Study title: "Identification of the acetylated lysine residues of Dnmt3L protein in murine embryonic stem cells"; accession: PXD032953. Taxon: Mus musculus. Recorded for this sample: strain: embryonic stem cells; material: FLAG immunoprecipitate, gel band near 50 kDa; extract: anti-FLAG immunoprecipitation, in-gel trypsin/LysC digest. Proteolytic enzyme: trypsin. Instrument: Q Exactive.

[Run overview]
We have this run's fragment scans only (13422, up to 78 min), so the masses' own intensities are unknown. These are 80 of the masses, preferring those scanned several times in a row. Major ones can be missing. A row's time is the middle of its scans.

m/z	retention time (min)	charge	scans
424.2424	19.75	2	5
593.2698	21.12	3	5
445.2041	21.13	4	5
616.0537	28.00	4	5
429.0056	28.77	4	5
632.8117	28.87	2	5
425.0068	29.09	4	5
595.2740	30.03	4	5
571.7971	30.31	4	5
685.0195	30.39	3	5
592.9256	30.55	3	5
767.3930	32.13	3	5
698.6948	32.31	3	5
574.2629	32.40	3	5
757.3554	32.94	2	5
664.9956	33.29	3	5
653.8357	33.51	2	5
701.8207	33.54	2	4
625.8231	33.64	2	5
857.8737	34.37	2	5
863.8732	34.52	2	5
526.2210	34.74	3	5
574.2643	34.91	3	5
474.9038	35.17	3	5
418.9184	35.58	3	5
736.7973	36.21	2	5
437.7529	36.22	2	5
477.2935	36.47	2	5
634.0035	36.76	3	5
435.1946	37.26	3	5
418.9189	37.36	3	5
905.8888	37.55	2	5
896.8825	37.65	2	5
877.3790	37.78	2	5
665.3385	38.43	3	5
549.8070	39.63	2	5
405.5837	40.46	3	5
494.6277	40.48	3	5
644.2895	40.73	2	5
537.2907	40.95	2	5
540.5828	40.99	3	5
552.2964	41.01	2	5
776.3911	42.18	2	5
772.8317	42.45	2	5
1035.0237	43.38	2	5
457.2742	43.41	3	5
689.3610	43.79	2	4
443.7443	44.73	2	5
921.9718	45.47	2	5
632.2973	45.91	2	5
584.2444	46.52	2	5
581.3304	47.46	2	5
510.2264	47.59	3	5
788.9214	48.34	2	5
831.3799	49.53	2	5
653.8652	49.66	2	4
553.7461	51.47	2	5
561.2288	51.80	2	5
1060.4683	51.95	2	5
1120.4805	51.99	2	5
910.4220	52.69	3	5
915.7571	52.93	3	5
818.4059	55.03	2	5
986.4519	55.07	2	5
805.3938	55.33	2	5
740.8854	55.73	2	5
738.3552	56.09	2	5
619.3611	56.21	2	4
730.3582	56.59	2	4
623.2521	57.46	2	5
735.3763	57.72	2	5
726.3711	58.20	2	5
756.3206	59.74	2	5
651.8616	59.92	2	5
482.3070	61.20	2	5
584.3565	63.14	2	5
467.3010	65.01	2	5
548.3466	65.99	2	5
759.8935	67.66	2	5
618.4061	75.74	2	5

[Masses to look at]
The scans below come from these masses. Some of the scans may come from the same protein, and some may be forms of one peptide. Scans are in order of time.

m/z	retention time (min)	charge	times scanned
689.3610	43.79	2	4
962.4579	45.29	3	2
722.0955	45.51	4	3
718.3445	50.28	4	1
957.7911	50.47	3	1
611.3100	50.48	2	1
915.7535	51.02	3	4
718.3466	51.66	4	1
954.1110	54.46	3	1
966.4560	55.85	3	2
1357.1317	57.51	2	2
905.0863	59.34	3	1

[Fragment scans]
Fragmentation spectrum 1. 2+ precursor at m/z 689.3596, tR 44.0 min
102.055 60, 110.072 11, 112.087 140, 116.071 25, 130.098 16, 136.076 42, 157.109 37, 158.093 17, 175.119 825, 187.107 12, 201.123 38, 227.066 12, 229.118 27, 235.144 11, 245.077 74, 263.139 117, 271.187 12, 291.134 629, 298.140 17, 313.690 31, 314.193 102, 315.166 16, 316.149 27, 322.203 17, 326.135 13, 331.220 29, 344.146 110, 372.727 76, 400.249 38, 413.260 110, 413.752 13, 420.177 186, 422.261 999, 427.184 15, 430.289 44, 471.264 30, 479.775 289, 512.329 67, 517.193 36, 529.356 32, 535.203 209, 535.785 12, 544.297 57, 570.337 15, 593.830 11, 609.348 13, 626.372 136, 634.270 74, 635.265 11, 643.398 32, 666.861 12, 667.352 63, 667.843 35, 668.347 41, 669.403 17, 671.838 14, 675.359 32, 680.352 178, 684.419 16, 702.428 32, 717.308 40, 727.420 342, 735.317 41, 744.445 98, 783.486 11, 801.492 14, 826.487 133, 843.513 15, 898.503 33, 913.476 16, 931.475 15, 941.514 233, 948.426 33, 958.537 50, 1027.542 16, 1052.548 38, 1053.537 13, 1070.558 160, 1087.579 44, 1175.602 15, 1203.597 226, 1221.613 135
Possible sequences:
  (fo)-YVEDVTNVVRR [90%]
From: DNA (cytosine-5)-methyltransferase 3-like (Dnmt3l, Q9CWR8)
Fragment matches:
* 422.26 = y7 2+
* 175.12 = y1
* 291.13 = b2
* 727.42 = y6-NH3
* 479.78 = y8 2+
* 941.51 = y8-NH3
* 1203.60 = b10
* 535.20 = b4
* 420.18 = b3
* 680.35 = prec-H2O 2+
* 1070.56 = y9-NH3
* 112.09 = imm R-NH3
* 626.37 = y5-NH3
* 826.49 = y7-NH3
* 263.14 = a2
* 344.15 = internal VED
* 413.26 = y3-NH3
* 314.19 = y2-NH3
* 744.45 = y6
* 372.73 = y6 2+
* 634.27 = b5
* 245.08 = internal ED
* 512.33 = y4-NH3
* 102.06 = imm E
* 544.30 = y9 2+
* 958.54 = y8
* 430.29 = y3
* 1087.58 = y9
* 136.08 = imm Y
* 735.32 = b6
* 717.31 = b6-H2O
* 201.12 = internal VT
* 157.11 = y1-H2O
* 517.19 = b4-H2O
* 948.43 = b8
* 529.36 = y4
* 643.40 = y5
* 313.69 = y5-NH3 2+
* 471.26 = y8-NH3 2+
* 331.22 = y2
* 229.12 = internal VE
* 316.15 = internal DVT
* 298.14 = internal DVT-H2O
* 158.09 = y1-NH3
* 322.20 = y5 2+
* 315.17 = internal VTN
* 1175.60 = a10
* 843.51 = y7
* 326.14 = internal VED-H2O
* 413.75 = y7-NH3 2+
* 227.07 = internal ED-H2O
* 535.79 = y9-NH3 2+
* 593.83 = y10 2+

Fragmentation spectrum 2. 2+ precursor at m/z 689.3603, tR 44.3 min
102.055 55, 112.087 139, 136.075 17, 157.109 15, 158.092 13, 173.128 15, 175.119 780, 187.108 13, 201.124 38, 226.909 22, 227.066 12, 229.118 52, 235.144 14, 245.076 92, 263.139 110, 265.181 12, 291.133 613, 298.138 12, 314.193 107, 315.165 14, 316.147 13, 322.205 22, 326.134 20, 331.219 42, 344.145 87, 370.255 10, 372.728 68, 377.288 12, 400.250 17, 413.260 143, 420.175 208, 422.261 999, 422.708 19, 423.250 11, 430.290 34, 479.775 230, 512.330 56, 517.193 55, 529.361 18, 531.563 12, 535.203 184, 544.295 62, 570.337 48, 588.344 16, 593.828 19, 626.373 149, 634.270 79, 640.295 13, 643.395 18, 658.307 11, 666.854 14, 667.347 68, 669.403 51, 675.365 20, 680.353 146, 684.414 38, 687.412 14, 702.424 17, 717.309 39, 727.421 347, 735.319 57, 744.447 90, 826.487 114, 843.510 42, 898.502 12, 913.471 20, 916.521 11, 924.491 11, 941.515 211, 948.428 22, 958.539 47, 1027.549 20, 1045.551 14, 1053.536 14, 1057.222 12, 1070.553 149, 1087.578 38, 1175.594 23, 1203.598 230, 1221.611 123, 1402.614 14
Same precursor as scan 1 and at about the same time. Shared peaks include scan 1's y6 2+, y7, y7 2+, y8, y8 2+, y9, y9 2+ and y10 2+.
Possible sequences:
  (fo)-YVEDVTNVVRR [85%]
From: DNA (cytosine-5)-methyltransferase 3-like (Dnmt3l, Q9CWR8)
Fragment matches:
* 422.26 = y7 2+
* 175.12 = y1
* 291.13 = b2
* 727.42 = y6-NH3
* 479.78 = y8 2+
* 1203.60 = b10
* 941.52 = y8-NH3
* 420.18 = b3
* 535.20 = b4
* 1070.55 = y9-NH3
* 626.37 = y5-NH3
* 680.35 = prec-H2O 2+
* 413.26 = y3-NH3
* 112.09 = imm R-NH3
* 826.49 = y7-NH3
* 263.14 = a2
* 314.19 = y2-NH3
* 245.08 = internal ED
* 744.45 = y6
* 344.15 = internal VED
* 634.27 = b5
* 372.73 = y6 2+
* 544.30 = y9 2+
* 735.32 = b6
* 512.33 = y4-NH3
* 517.19 = b4-H2O
* 102.06 = imm E
* 229.12 = internal VE
* 958.54 = y8
* 331.22 = y2
* 843.51 = y7
* 717.31 = b6-H2O
* 201.12 = internal VT
* 1087.58 = y9
* 430.29 = y3
* 322.21 = y5 2+
* 948.43 = b8
* 326.13 = internal VED-H2O
* 593.83 = y10 2+
* 529.36 = y4
* 643.40 = y5
* 136.08 = imm Y
* 173.13 = internal VT-CO
* 157.11 = y1-H2O
* 315.17 = internal VTN
* 158.09 = y1-NH3
* 316.15 = internal DVT
* 227.07 = internal ED-H2O
* 298.14 = internal DVT-H2O

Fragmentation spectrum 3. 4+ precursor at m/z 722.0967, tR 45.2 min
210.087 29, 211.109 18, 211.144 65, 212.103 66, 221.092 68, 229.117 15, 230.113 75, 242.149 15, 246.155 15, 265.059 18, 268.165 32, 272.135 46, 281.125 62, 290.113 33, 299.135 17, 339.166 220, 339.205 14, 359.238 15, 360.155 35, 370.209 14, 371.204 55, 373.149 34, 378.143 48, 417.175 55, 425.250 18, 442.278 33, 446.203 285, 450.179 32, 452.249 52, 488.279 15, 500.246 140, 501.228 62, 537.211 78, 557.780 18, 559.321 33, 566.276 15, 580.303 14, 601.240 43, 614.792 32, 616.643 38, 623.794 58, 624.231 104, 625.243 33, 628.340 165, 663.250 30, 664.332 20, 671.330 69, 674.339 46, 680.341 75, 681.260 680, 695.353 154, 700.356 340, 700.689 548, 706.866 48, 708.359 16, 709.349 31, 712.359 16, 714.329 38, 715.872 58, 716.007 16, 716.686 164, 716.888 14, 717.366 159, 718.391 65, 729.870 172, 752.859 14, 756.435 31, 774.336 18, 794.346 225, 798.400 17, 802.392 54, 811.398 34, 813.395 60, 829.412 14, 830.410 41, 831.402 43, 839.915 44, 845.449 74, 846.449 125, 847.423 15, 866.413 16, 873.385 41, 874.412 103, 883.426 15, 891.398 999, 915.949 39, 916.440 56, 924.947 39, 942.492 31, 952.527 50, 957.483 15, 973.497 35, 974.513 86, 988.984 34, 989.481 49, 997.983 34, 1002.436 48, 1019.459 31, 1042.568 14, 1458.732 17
Possible sequences:
  RDVEKW(ox)GPFDLVYGSTQPLGSSC(cam)DR [90%]
From: DNA (cytosine-5)-methyltransferase 3-like (Dnmt3l, Q9CWR8)
Fragment matches:
* 891.40 = y8
* 681.26 = y6
* 446.20 = y8 2+
* 794.35 = y7
* 729.87 = b12 2+
* 628.34 = b5
* 500.25 = b4
* 624.23 = y5
* 874.41 = b15-H2O 2+
* 537.21 = y4
* 680.34 = b11 2+
* 230.11 = internal TQ
* 671.33 = b11-H2O 2+
* 221.09 = internal YG
* 212.10 = internal TQ-H2O
* 211.14 = internal PL
* 501.23 = y9-H2O 2+
* 813.40 = b6-NH3
* 623.79 = b10 2+
* 371.20 = b3
* 417.18 = internal GPFD
* 802.39 = b13-H2O 2+
* 989.48 = b17-NH3 2+
* 1002.44 = y9-NH3
* 272.14 = b2
* 839.92 = b14 2+
* 831.40 = b14-NH3 2+
* 830.41 = b6
* 873.39 = y8-H2O
* 924.95 = b16-H2O 2+
* 360.16 = internal PFD
* 988.98 = b17-H2O 2+
* 997.98 = b17 2+
* 811.40 = b13 2+
* 614.79 = b10-H2O 2+
* 450.18 = y3
* 268.17 = internal PLG
* 1019.46 = y9
* 663.25 = y6-H2O
* 211.11 = internal VE-H2O
* 1458.73 = b12
* 566.28 = b9 2+
* 229.12 = internal VE
* 883.43 = b15 2+
* 339.21 = internal QPL

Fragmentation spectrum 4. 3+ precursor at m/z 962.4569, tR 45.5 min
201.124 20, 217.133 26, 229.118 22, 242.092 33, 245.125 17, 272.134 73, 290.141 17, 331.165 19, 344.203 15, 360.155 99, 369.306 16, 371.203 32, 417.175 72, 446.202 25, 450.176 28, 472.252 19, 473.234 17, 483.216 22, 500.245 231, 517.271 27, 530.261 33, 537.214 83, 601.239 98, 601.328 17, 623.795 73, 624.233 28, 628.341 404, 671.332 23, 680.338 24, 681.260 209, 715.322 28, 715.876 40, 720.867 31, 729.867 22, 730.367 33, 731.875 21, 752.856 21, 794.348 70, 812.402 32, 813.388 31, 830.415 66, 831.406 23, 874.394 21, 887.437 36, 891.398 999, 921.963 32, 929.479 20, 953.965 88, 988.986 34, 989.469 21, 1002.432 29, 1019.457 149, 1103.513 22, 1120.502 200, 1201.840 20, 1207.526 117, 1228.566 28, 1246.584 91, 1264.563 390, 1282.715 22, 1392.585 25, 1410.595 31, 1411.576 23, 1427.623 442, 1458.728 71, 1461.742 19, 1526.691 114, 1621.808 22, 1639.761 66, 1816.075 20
Same neutral mass as scan 3, at another charge and at about the same time. Recurring here: scan 3's y3, y4, y5, y6, y7, y8, y8 2+ and y9.
Possible sequences:
  RDVEKW(ox)GPFDLVYGSTQPLGSSC(cam)DR [90%]
From: DNA (cytosine-5)-methyltransferase 3-like (Dnmt3l, Q9CWR8)
Fragment matches:
* 891.40 = y8
* 1427.62 = y13
* 628.34 = b5
* 1264.56 = y12
* 500.25 = b4
* 681.26 = y6
* 1120.50 = y10
* 1019.46 = y9
* 1207.53 = y11
* 1526.69 = y14
* 360.16 = internal PFD
* 1246.58 = b10
* 537.21 = y4
* 623.80 = b10 2+
* 272.13 = b2
* 417.18 = internal GPFD
* 1458.73 = b12
* 794.35 = y7
* 1639.76 = y15
* 830.42 = b6
* 887.44 = b7
* 988.99 = b17-H2O 2+
* 730.37 = b12 2+ M+1
* 371.20 = b3
* 812.40 = b6-H2O
* 1410.60 = y13-NH3
* 813.39 = b6-NH3
* 720.87 = b12-H2O 2+
* 1002.43 = y9-NH3
* 450.18 = y3
* 624.23 = y5
* 1228.57 = b10-H2O
* 446.20 = y8 2+
* 680.34 = b11 2+
* 671.33 = b11-H2O 2+
* 831.41 = b14-NH3 2+
* 1621.81 = b13
* 483.22 = b4-NH3
* 229.12 = internal VE
* 729.87 = b12 2+
* 989.47 = b17-NH3 2+
* 201.12 = internal VE-CO
* 472.25 = a4
* 290.14 = y2

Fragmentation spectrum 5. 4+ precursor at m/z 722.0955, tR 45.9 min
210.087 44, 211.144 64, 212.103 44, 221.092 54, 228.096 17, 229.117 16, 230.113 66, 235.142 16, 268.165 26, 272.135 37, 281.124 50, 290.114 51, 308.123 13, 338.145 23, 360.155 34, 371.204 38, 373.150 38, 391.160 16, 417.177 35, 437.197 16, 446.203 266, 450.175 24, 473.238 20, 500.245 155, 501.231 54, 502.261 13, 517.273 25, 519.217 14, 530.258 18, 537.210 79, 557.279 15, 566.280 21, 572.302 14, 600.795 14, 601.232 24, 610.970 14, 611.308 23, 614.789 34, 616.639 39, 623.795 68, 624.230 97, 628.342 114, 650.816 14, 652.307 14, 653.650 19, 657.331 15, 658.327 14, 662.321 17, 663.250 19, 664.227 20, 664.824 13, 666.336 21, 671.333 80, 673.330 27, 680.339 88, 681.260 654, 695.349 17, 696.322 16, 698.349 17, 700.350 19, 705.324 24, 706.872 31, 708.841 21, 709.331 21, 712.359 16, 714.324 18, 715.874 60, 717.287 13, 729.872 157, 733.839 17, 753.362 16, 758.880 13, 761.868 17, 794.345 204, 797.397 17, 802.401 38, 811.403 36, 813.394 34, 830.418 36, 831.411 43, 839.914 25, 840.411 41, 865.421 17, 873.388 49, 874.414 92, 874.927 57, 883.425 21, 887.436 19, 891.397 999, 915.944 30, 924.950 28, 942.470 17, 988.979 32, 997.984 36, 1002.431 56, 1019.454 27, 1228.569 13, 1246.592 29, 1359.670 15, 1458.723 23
Same neutral mass as scan 4, at another charge and at about the same time. Recurring here: scan 4's b12 2+, y3, y4, y6, y7, y8, y8 2+ and y9.
Possible sequences:
  RDVEKW(ox)GPFDLVYGSTQPLGSSC(cam)DR [90%]
From: DNA (cytosine-5)-methyltransferase 3-like (Dnmt3l, Q9CWR8)
Fragment matches:
* 891.40 = y8
* 681.26 = y6
* 446.20 = y8 2+
* 794.35 = y7
* 729.87 = b12 2+
* 500.25 = b4
* 628.34 = b5
* 680.34 = b11 2+
* 671.33 = b11-H2O 2+
* 537.21 = y4
* 623.80 = b10 2+
* 230.11 = internal TQ
* 211.14 = internal PL
* 1002.43 = y9-NH3
* 501.23 = y9-H2O 2+
* 221.09 = internal YG
* 290.11 = internal YGS-H2O
* 873.39 = y8-H2O
* 212.10 = internal TQ-H2O
* 840.41 = b14 2+ M+1
* 371.20 = b3
* 802.40 = b13-H2O 2+
* 272.14 = b2
* 830.42 = b6
* 811.40 = b13 2+
* 997.98 = b17 2+
* 417.18 = internal GPFD
* 360.16 = internal PFD
* 614.79 = b10-H2O 2+
* 813.39 = b6-NH3
* 988.98 = b17-H2O 2+
* 1246.59 = b10
* 924.95 = b16-H2O 2+
* 1019.45 = y9
* 268.17 = internal PLG
* 839.91 = b14 2+
* 450.18 = y3
* 1458.72 = b12
* 611.31 = b5-NH3
* 883.43 = b15 2+
* 566.28 = b9 2+
* 664.23 = y6-NH3
* 473.24 = internal PFDL
* 887.44 = b7
* 663.25 = y6-H2O
* 229.12 = internal VE
* 437.20 = y8-H2O 2+
* 1359.67 = b11
* 557.28 = b9-H2O 2+
* 1228.57 = b10-H2O
* 308.12 = internal YGS

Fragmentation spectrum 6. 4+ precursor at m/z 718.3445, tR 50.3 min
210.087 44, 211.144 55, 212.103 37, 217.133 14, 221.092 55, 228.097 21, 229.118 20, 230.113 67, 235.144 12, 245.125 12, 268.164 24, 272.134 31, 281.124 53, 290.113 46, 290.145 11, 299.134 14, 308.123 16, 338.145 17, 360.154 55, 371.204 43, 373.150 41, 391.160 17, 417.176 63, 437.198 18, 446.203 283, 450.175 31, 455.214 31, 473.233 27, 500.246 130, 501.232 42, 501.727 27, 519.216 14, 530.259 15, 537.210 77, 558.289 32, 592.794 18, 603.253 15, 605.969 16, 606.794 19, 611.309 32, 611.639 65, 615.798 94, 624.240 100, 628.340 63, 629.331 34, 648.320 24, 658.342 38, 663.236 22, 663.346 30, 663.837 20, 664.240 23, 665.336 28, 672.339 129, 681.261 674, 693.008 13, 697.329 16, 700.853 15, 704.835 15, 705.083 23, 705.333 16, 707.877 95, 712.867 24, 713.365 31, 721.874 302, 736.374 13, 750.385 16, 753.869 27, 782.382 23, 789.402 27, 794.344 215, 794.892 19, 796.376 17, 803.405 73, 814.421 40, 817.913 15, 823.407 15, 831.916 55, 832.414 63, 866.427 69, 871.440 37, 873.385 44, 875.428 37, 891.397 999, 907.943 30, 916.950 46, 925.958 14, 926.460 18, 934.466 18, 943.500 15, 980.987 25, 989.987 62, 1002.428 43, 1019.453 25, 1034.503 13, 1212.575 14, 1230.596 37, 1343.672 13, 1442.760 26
Possible sequences:
  RDVEKWGPFDLVYGSTQPLGSSC(cam)DR selected as M+1 [99%]
From: DNA (cytosine-5)-methyltransferase 3-like (Dnmt3l, Q9CWR8)
Fragment matches:
* 891.40 = y8
* 681.26 = y6
* 721.87 = b12 2+
* 446.20 = y8 2+
* 794.34 = y7
* 500.25 = b4
* 672.34 = b11 2+
* 624.24 = y5
* 615.80 = b10 2+
* 537.21 = y4
* 803.41 = b13 2+
* 866.43 = b15-H2O 2+
* 230.11 = internal TQ
* 628.34 = b5
* 417.18 = internal GPFD
* 832.41 = b14 2+ M+1
* 989.99 = b17 2+
* 831.92 = b14 2+
* 360.15 = internal PFD
* 211.14 = internal PL
* 221.09 = internal YG
* 290.11 = internal YGS-H2O
* 916.95 = b16-H2O 2+
* 873.39 = y8-H2O
* 1002.43 = y9-NH3
* 371.20 = b3
* 501.23 = y9-H2O 2+
* 814.42 = b6
* 212.10 = internal TQ-H2O
* 1230.60 = b10
* 871.44 = b7
* 875.43 = b15 2+
* 611.31 = b5-NH3
* 558.29 = b9 2+
* 713.37 = b12-NH3 2+
* 450.18 = y3
* 272.13 = b2
* 980.99 = b17-H2O 2+
* 1019.45 = y9
* 712.87 = b12-H2O 2+
* 268.16 = internal PLG
* 664.24 = y6-NH3
* 229.12 = internal VE
* 794.89 = b13-NH3 2+
* 606.79 = b10-H2O 2+
* 926.46 = b16 2+ M+1
* 437.20 = y8-H2O 2+
* 308.12 = internal YGS
* 823.41 = b14-NH3 2+
* 1212.58 = b10-H2O
* 925.96 = b16 2+
* 1343.67 = b11
* 290.15 = y2

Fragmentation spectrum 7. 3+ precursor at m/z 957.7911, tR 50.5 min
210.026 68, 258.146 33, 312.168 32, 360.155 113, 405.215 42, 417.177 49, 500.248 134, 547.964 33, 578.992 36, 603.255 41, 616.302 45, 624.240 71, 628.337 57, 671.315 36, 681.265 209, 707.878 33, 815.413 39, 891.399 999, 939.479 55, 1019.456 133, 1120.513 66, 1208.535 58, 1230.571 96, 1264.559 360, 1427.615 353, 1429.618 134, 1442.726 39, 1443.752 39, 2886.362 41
Possible sequences:
  RDVEKWGPFDLVYGSTQPLGSSC(cam)DR selected as M+2 [90%]
From: DNA (cytosine-5)-methyltransferase 3-like (Dnmt3l, Q9CWR8)
Fragment matches:
* 891.40 = y8
* 1264.56 = y12
* 1427.62 = y13
* 681.27 = y6
* 500.25 = b4
* 1019.46 = y9
* 360.16 = internal PFD
* 1230.57 = b10
* 624.24 = y5
* 1120.51 = y10
* 628.34 = b5
* 417.18 = internal GPFD
* 1442.73 = b12
* 258.15 = internal EK

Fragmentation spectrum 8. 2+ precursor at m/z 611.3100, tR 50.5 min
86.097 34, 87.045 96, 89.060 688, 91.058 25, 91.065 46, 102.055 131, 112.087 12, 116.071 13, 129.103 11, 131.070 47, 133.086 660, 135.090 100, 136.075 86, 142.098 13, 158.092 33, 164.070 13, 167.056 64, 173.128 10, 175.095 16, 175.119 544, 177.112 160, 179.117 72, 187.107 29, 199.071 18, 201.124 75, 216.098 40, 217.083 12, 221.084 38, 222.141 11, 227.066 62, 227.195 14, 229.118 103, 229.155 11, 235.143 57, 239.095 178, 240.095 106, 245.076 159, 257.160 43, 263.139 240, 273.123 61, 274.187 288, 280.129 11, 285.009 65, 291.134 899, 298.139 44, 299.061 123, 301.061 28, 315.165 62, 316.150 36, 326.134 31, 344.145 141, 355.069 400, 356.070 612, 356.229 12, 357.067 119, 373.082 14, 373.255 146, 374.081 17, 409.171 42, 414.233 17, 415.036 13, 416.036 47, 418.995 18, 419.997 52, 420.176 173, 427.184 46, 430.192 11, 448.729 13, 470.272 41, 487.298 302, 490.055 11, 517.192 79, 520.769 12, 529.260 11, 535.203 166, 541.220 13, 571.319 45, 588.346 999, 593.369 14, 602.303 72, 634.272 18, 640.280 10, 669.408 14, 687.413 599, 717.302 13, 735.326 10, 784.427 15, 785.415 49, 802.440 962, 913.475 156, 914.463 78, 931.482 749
Against scan 1, the neutral mass is about 156.10 Da lighter. Recurring here: that scan's b2, b3, b4, b5, b6 and y1. Shifted by that mass: that scan's y3 to 274.19 (y2 here), y4 to 373.26 (y3 here), y5 to 487.30 (y4 here), y6 to 588.35 (y5 here), y7 to 687.41 (y6 here).
Possible sequences:
  (fo)-YVEDVTNVVR [80%]
From: DNA (cytosine-5)-methyltransferase 3-like (Dnmt3l, Q9CWR8), if the peptide is right
Fragment matches:
* 588.35 = y5
* 802.44 = y7
* 291.13 = b2
* 931.48 = y8
* 687.41 = y6
* 175.12 = y1
* 487.30 = y4
* 274.19 = y2
* 263.14 = a2
* 420.18 = b3
* 535.20 = b4
* 245.08 = internal ED
* 913.48 = y8-H2O
* 373.26 = y3
* 344.15 = internal VED
* 102.06 = imm E
* 229.12 = internal VE
* 136.08 = imm Y
* 517.19 = b4-H2O
* 914.46 = y8-NH3
* 201.12 = internal VT
* 602.30 = prec-H2O 2+
* 315.17 = internal VTN
* 227.07 = internal ED-H2O
* 273.12 = b2-H2O
* 785.42 = y7-NH3
* 571.32 = y5-NH3
* 298.14 = internal DVT-H2O
* 257.16 = y2-NH3
* 470.27 = y4-NH3
* 216.10 = internal TN
* 316.15 = internal DVT
* 158.09 = y1-NH3
* 326.13 = internal VED-H2O
* 634.27 = b5
* 414.23 = internal VTNV
* 784.43 = y7-H2O
* 669.41 = y6-H2O
* 717.30 = b6-H2O
* 164.07 = a1
* 112.09 = imm R-NH3
* 356.23 = y3-NH3
* 217.08 = internal ED-CO
* 430.19 = internal DVTN
* 173.13 = internal VT-CO
* 735.33 = b6

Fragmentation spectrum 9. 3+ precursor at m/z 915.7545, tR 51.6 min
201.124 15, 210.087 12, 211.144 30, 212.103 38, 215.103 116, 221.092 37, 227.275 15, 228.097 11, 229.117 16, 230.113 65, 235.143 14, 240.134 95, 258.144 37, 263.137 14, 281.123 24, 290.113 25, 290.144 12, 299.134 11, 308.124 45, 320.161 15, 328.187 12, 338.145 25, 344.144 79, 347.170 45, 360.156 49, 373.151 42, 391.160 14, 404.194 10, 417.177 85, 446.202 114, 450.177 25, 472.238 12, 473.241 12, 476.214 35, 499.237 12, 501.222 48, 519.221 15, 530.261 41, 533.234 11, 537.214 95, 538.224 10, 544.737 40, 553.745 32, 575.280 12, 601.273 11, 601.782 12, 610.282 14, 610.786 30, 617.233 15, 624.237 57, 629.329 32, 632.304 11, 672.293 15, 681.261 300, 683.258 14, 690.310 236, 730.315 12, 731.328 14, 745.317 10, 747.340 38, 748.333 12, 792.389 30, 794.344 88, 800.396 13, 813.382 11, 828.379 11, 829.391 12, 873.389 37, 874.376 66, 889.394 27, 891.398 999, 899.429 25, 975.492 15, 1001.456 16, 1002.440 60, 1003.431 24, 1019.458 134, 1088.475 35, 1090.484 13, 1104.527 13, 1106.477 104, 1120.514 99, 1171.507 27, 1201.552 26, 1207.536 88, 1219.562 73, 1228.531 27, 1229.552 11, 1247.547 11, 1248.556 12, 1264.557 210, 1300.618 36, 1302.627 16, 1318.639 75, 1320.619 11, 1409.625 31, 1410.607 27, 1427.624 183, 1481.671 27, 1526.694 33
Relative to scan 4, the neutral mass is about 140.11 Da lighter. Shared peaks include scan 4's y8, y8 2+, y9, y10, y11, y12, y13 and y14. Moved by the same mass, divided by the ion's charge: scan 4's b6 to 690.31 (b5 here), b7 to 747.34 (b6 here), b10 to 1106.48 (b9 here), b10 2+ to 553.75 (b9 2+ here), b11 2+ to 610.28 (b10 2+ here).
Possible sequences:
  DVEKW(diox)GPFDLVYGSTQPLGSSC(cam)DR [90%]
From: DNA (cytosine-5)-methyltransferase 3-like (Dnmt3l, Q9CWR8)
Fragment matches:
* 891.40 = y8
* 681.26 = y6
* 690.31 = b5
* 1264.56 = y12
* 1427.62 = y13
* 1019.46 = y9
* 215.10 = b2
* 446.20 = y8 2+
* 1106.48 = b9
* 1120.51 = y10
* 240.13 = internal EK-H2O
* 537.21 = y4
* 1207.54 = y11
* 794.34 = y7
* 417.18 = internal GPFD
* 344.14 = b3
* 1318.64 = b11
* 1219.56 = b10
* 874.38 = y8-NH3
* 230.11 = internal TQ
* 1002.44 = y9-NH3
* 624.24 = y5
* 360.16 = internal PFD
* 501.22 = y9-H2O 2+
* 347.17 = internal KW(diox)
* 308.12 = internal YGS
* 373.15 = internal W(diox)GP
* 544.74 = b9-H2O 2+
* 212.10 = internal TQ-H2O
* 747.34 = b6
* 258.14 = internal EK
* 873.39 = y8-H2O
* 221.09 = internal YG
* 1300.62 = b11-H2O
* 476.21 = internal EKW(diox)
* 1088.48 = b9-H2O
* 1526.69 = y14
* 553.75 = b9 2+
* 1409.63 = y13-H2O
* 211.14 = internal PL
* 1410.61 = y13-NH3
* 1481.67 = b12
* 1201.55 = y21 2+
* 450.18 = y3
* 290.11 = internal YGS-H2O
* 1001.46 = y9-H2O
* 229.12 = internal VE
* 320.16 = internal VYG
* 201.12 = internal VE-CO
* 672.29 = b5-H2O
* 610.28 = b10 2+
* 263.14 = internal VY
* 235.14 = internal VY-CO
* 473.24 = internal PFDL
* 575.28 = internal VEKW(diox)
* 328.19 = internal DLV
* 472.24 = b4
* 1248.56 = y12-NH3 M+1
* 601.78 = b10-NH3 2+
* 730.32 = b6-NH3
* 290.14 = y2
* 533.23 = internal EKW(diox)G
* 813.38 = b14 2+
* 1247.55 = y12-NH3
* 601.27 = b10-H2O 2+
* 404.19 = internal KW(diox)G

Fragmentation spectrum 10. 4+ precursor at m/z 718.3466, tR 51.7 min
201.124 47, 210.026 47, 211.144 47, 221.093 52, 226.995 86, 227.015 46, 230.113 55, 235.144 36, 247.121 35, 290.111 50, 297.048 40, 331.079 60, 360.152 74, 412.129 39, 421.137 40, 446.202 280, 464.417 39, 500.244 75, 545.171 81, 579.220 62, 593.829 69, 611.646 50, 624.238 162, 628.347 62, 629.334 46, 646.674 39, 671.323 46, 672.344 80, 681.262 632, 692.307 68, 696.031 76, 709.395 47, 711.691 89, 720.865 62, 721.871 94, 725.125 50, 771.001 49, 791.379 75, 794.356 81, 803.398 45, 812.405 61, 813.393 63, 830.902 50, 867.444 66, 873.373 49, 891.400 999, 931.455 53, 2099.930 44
Possible sequences:
  RDVEKWGPFDLVYGSTQPLGSSC(cam)DR selected as M+1 [85%]
From: DNA (cytosine-5)-methyltransferase 3-like (Dnmt3l, Q9CWR8)
Fragment matches:
* 891.40 = y8
* 681.26 = y6
* 446.20 = y8 2+
* 624.24 = y5
* 721.87 = b12 2+
* 794.36 = y7
* 672.34 = b11 2+
* 500.24 = b4
* 360.15 = internal PFD
* 628.35 = b5
* 230.11 = internal TQ
* 221.09 = internal YG
* 873.37 = y8-H2O
* 211.14 = internal PL
* 803.40 = b13 2+

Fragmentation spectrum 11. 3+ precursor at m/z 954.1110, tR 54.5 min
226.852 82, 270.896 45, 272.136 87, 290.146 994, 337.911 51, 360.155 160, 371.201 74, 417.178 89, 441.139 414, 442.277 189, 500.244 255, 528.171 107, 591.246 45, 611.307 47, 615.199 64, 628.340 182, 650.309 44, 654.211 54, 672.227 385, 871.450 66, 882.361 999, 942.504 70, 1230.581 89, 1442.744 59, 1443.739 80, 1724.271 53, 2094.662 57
Compared with scan 4, the neutral mass is about 25.04 Da lighter. The peaks in common include scan 4's b2, b3, b4, b5 and y2.
Possible sequences:
  RDVEKWGPFDLVYGSTQPLGSSC(triox)DR [85%]
From: DNA (cytosine-5)-methyltransferase 3-like (Dnmt3l, Q9CWR8)
Fragment matches:
* 882.36 = y8
* 290.15 = y2
* 441.14 = y3
* 672.23 = y6
* 500.24 = b4
* 628.34 = b5
* 360.16 = internal PFD
* 528.17 = y4
* 417.18 = internal GPFD
* 1230.58 = b10
* 272.14 = b2
* 1443.74 = b12 M+1
* 371.20 = b3
* 871.45 = b7
* 615.20 = y5
* 1442.74 = b12
* 654.21 = y6-H2O
* 611.31 = b5-NH3
* 591.25 = y11-NH3 2+

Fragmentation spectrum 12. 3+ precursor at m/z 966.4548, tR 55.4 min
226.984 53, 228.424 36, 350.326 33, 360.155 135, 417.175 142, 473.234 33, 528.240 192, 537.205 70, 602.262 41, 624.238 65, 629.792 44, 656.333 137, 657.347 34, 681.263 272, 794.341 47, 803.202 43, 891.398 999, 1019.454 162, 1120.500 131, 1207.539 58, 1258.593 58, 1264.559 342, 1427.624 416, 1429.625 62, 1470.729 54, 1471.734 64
Against scan 3, the neutral mass is about 11.98 Da heavier. Shared peaks include scan 3's y4, y5, y6, y7, y8 and y9. Moved by the same mass, divided by the ion's charge: scan 3's b10 2+ to 629.79, b12 to 1470.73.
Possible sequences:
  (fo)-RDVEKWGPFDLVYGSTQPLGSSC(cam)DR [70%]
  RDVEK(fo)WGPFDLVYGSTQPLGSSC(cam)DR [15%]
From: DNA (cytosine-5)-methyltransferase 3-like (Dnmt3l, Q9CWR8)
Fragment matches under the best match:
* 891.40 = y8
* 1427.62 = y13
* 1264.56 = y12
* 681.26 = y6
* 528.24 = b4
* 1019.45 = y9
* 417.18 = internal GPFD
* 656.33 = b5
* 360.16 = internal PFD
* 1120.50 = y10
* 537.21 = y4
* 624.24 = y5
* 1471.73 = b12 M+1
* 1207.54 = y11
* 1258.59 = b10
* 1470.73 = b12
* 794.34 = y7
* 629.79 = b10 2+
* 602.26 = internal PLGSSC(cam)

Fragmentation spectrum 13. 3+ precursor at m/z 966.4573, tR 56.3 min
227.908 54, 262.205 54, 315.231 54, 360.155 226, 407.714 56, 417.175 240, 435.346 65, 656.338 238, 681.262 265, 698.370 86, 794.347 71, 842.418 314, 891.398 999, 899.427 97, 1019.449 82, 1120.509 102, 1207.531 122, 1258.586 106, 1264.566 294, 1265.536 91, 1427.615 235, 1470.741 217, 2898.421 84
Against scan 3, this peptide measures about 11.99 Da heavier. Shared peaks include that scan's y6, y7, y8 and y9. Shifted by that mass: that scan's b6 to 842.42, b12 to 1470.74.
Possible sequences:
  RDVEK(fo)WGPFDLVYGSTQPLGSSC(cam)DR [80%]
  (fo)-RDVEKWGPFDLVYGSTQPLGSSC(cam)DR [10%]
From: DNA (cytosine-5)-methyltransferase 3-like (Dnmt3l, Q9CWR8)
Fragment matches under the best match:
* 891.40 = y8
* 842.42 = b6
* 1264.57 = y12
* 681.26 = y6
* 417.18 = internal GPFD
* 656.34 = b5
* 1427.62 = y13
* 360.16 = internal PFD
* 1470.74 = b12
* 1207.53 = y11
* 1258.59 = b10
* 1120.51 = y10
* 899.43 = b7
* 1019.45 = y9
* 794.35 = y7

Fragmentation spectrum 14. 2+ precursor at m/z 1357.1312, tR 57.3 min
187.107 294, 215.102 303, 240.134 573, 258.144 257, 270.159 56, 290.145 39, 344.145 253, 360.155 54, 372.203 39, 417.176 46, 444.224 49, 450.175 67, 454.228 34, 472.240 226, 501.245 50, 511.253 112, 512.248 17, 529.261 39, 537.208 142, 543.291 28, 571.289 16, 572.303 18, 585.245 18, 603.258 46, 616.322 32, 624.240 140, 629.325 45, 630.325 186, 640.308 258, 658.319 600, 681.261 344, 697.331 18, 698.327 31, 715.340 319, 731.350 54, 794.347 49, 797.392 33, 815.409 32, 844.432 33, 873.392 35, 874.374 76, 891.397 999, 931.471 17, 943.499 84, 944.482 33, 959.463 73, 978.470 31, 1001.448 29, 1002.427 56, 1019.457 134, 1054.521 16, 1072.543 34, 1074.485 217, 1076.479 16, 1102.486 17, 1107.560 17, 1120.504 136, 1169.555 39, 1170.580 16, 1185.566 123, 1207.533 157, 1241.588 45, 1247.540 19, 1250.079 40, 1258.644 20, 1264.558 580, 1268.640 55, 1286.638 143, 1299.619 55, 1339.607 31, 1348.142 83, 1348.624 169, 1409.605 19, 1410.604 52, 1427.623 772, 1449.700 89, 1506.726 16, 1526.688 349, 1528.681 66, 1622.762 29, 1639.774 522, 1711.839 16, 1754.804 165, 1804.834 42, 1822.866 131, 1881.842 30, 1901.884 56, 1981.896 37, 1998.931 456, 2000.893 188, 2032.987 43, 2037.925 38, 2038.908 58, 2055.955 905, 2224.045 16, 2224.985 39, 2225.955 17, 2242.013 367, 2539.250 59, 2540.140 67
Relative to scan 9, this peptide measures about 31.99 Da lighter. Recurring here: that scan's y7, y8, y9, y10, y11, y12, y13 and y14. Moved by the same mass: that scan's b5 to 658.32, b6 to 715.34, b9 to 1074.49, b11 to 1286.64, b12 to 1449.70.
Possible sequences:
  DVEKWGPFDLVYGSTQPLGSSC(cam)DR [99%]
From: DNA (cytosine-5)-methyltransferase 3-like (Dnmt3l, Q9CWR8)
Fragment matches:
* 891.40 = y8
* 2055.96 = y19
* 1427.62 = y13
* 658.32 = b5
* 1264.56 = y12
* 240.13 = internal EK-H2O
* 1639.77 = y15
* 1998.93 = y18
* 2242.01 = y20
* 1526.69 = y14
* 681.26 = y6
* 715.34 = b6
* 215.10 = b2
* 187.11 = a2
* 640.31 = b5-H2O
* 258.14 = internal EK
* 344.15 = b3
* 472.24 = b4
* 1074.49 = b9
* 630.33 = a5
* 1348.62 = prec-NH3 2+
* 1754.80 = y16
* 1207.53 = y11
* 1286.64 = b11
* 537.21 = y4
* 624.24 = y5
* 1120.50 = y10
* 1019.46 = y9
* 1822.87 = b16
* 1185.57 = y21 2+
* 1449.70 = b12
* 874.37 = y8-NH3
* 959.46 = b8
* 450.18 = y3
* 2038.91 = y19-NH3
* 1002.43 = y9-NH3
* 1901.88 = y17
* 1299.62 = y23 2+
* 1268.64 = b11-H2O
* 360.16 = internal PFD
* 1410.60 = y13-NH3
* 501.25 = internal EKWG
* 444.22 = internal EKW
* 794.35 = y7
* 417.18 = internal GPFD
* 2032.99 = b18
* 1804.83 = b16-H2O
* 1250.08 = y22 2+
* 372.20 = internal KWG
* 290.15 = y2
* 2224.99 = y20-NH3
* 1169.56 = b10-H2O
* 2037.93 = y19-H2O
* 1981.90 = y18-NH3
* 873.39 = y8-H2O
* 454.23 = b4-H2O
* 1622.76 = y15-NH3
* 1001.45 = y9-H2O
* 543.29 = internal VEKW
* 1258.64 = a11
* 1409.61 = y13-H2O
* 1247.54 = y12-NH3
* 572.30 = internal PFDLV
* 697.33 = b6-H2O
* 931.47 = a8
* 1102.49 = y10-H2O
* 1506.73 = b13

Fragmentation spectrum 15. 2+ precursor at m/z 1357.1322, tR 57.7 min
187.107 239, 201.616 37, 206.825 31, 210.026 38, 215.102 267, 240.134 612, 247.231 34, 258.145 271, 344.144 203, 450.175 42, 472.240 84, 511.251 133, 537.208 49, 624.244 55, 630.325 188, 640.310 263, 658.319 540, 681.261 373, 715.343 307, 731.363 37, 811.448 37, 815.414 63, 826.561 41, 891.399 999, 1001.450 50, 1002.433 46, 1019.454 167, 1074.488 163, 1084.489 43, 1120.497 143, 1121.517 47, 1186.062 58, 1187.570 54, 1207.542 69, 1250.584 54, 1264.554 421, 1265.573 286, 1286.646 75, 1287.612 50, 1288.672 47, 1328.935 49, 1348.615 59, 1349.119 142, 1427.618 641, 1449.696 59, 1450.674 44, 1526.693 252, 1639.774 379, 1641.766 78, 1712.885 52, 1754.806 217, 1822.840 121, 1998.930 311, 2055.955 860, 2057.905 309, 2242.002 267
Same precursor as scan 14 and at about the same time. The peaks in common include scan 14's y12, y13, y14, y15, y16, y18, y19 and y20.
Possible sequences:
  DVEKWGPFDLVYGSTQPLGSSC(cam)DR [99%]
From: DNA (cytosine-5)-methyltransferase 3-like (Dnmt3l, Q9CWR8)
Fragment matches:
* 891.40 = y8
* 2055.96 = y19
* 1427.62 = y13
* 240.13 = internal EK-H2O
* 658.32 = b5
* 1264.55 = y12
* 1639.77 = y15
* 681.26 = y6
* 1998.93 = y18
* 715.34 = b6
* 258.15 = internal EK
* 215.10 = b2
* 2242.00 = y20
* 640.31 = b5-H2O
* 1526.69 = y14
* 187.11 = a2
* 1754.81 = y16
* 344.14 = b3
* 630.33 = a5
* 1019.45 = y9
* 1074.49 = b9
* 1120.50 = y10
* 1349.12 = prec-NH3 2+ M+1
* 1822.84 = b16
* 472.24 = b4
* 1286.65 = b11
* 1207.54 = y11
* 1348.62 = prec-NH3 2+
* 1449.70 = b12
* 624.24 = y5
* 1187.57 = b10
* 1001.45 = y9-H2O
* 537.21 = y4
* 1121.52 = y20 2+
* 1002.43 = y9-NH3
* 450.18 = y3

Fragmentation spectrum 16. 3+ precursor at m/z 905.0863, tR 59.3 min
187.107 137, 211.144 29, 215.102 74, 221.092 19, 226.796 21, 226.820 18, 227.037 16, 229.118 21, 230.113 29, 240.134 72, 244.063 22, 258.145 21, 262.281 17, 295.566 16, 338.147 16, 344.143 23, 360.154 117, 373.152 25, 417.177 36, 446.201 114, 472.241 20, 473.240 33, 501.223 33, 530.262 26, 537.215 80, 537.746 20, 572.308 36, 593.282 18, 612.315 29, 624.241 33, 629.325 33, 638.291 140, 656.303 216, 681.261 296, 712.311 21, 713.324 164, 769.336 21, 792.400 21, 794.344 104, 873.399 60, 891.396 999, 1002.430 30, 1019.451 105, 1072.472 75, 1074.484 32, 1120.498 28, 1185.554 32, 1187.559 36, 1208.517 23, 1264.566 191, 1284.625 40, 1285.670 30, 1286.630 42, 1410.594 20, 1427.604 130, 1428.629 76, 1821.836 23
Same neutral mass as scan 14, in a different charge state, but 2 min later. Recurring here: scan 14's y6, y7, y8, y9, y10, y12, y13 and y21 2+.
Possible sequences:
  DVEKWGPFDLVYGSTQPLGSSC(cam)DR [99%]
From: DNA (cytosine-5)-methyltransferase 3-like (Dnmt3l, Q9CWR8)
Fragment matches:
* 891.40 = y8
* 681.26 = y6
* 1264.57 = y12
* 187.11 = a2
* 1427.60 = y13
* 360.15 = internal PFD
* 446.20 = y8 2+
* 1019.45 = y9
* 794.34 = y7
* 537.22 = y4
* 215.10 = b2
* 240.13 = internal EK-H2O
* 873.40 = y8-H2O
* 1286.63 = b11
* 1187.56 = b10
* 417.18 = internal GPFD
* 572.31 = internal PFDLV
* 501.22 = y9-H2O 2+
* 624.24 = y5
* 473.24 = internal PFDL
* 1185.55 = y21 2+
* 1074.48 = b9
* 1002.43 = y9-NH3
* 211.14 = internal PL
* 230.11 = internal TQ
* 1120.50 = y10
* 344.14 = b3
* 258.15 = internal EK
* 229.12 = internal VE
* 472.24 = b4
* 537.75 = b9 2+
* 1410.59 = y13-NH3
* 221.09 = internal YG

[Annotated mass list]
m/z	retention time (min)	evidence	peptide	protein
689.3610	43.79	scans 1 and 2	(fo)-YVEDVTNVVRR	Dnmt3l
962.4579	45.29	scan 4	RDVEKW(ox)GPFDLVYGSTQPLGSSC(cam)DR	Dnmt3l
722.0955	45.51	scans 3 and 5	RDVEKW(ox)GPFDLVYGSTQPLGSSC(cam)DR	Dnmt3l
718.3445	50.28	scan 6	RDVEKWGPFDLVYGSTQPLGSSC(cam)DR selected as M+1	Dnmt3l
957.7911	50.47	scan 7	RDVEKWGPFDLVYGSTQPLGSSC(cam)DR selected as M+2	Dnmt3l
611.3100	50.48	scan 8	(fo)-YVEDVTNVVR (uncertain)	Dnmt3l, if the peptide is right
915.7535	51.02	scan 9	DVEKW(diox)GPFDLVYGSTQPLGSSC(cam)DR	Dnmt3l
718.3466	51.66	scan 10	RDVEKWGPFDLVYGSTQPLGSSC(cam)DR selected as M+1	Dnmt3l
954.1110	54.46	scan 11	RDVEKWGPFDLVYGSTQPLGSSC(triox)DR	Dnmt3l
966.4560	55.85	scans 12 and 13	RDVEK(fo)WGPFDLVYGSTQPLGSSC(cam)DR (site uncertain)	Dnmt3l
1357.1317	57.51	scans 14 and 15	DVEKWGPFDLVYGSTQPLGSSC(cam)DR	Dnmt3l
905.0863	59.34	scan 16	DVEKWGPFDLVYGSTQPLGSSC(cam)DR	Dnmt3l

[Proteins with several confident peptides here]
- Scans 1, 2, 3, 4, 5, 6, 7, 9, 10, 11, 12, 13, 14, 15 and 16: 3 peptides of DNA (cytosine-5)-methyltransferase 3-like (Dnmt3l, Q9CWR8). These scans cover residues 256-290 of its 421 residues. Scan 8 may belong here too.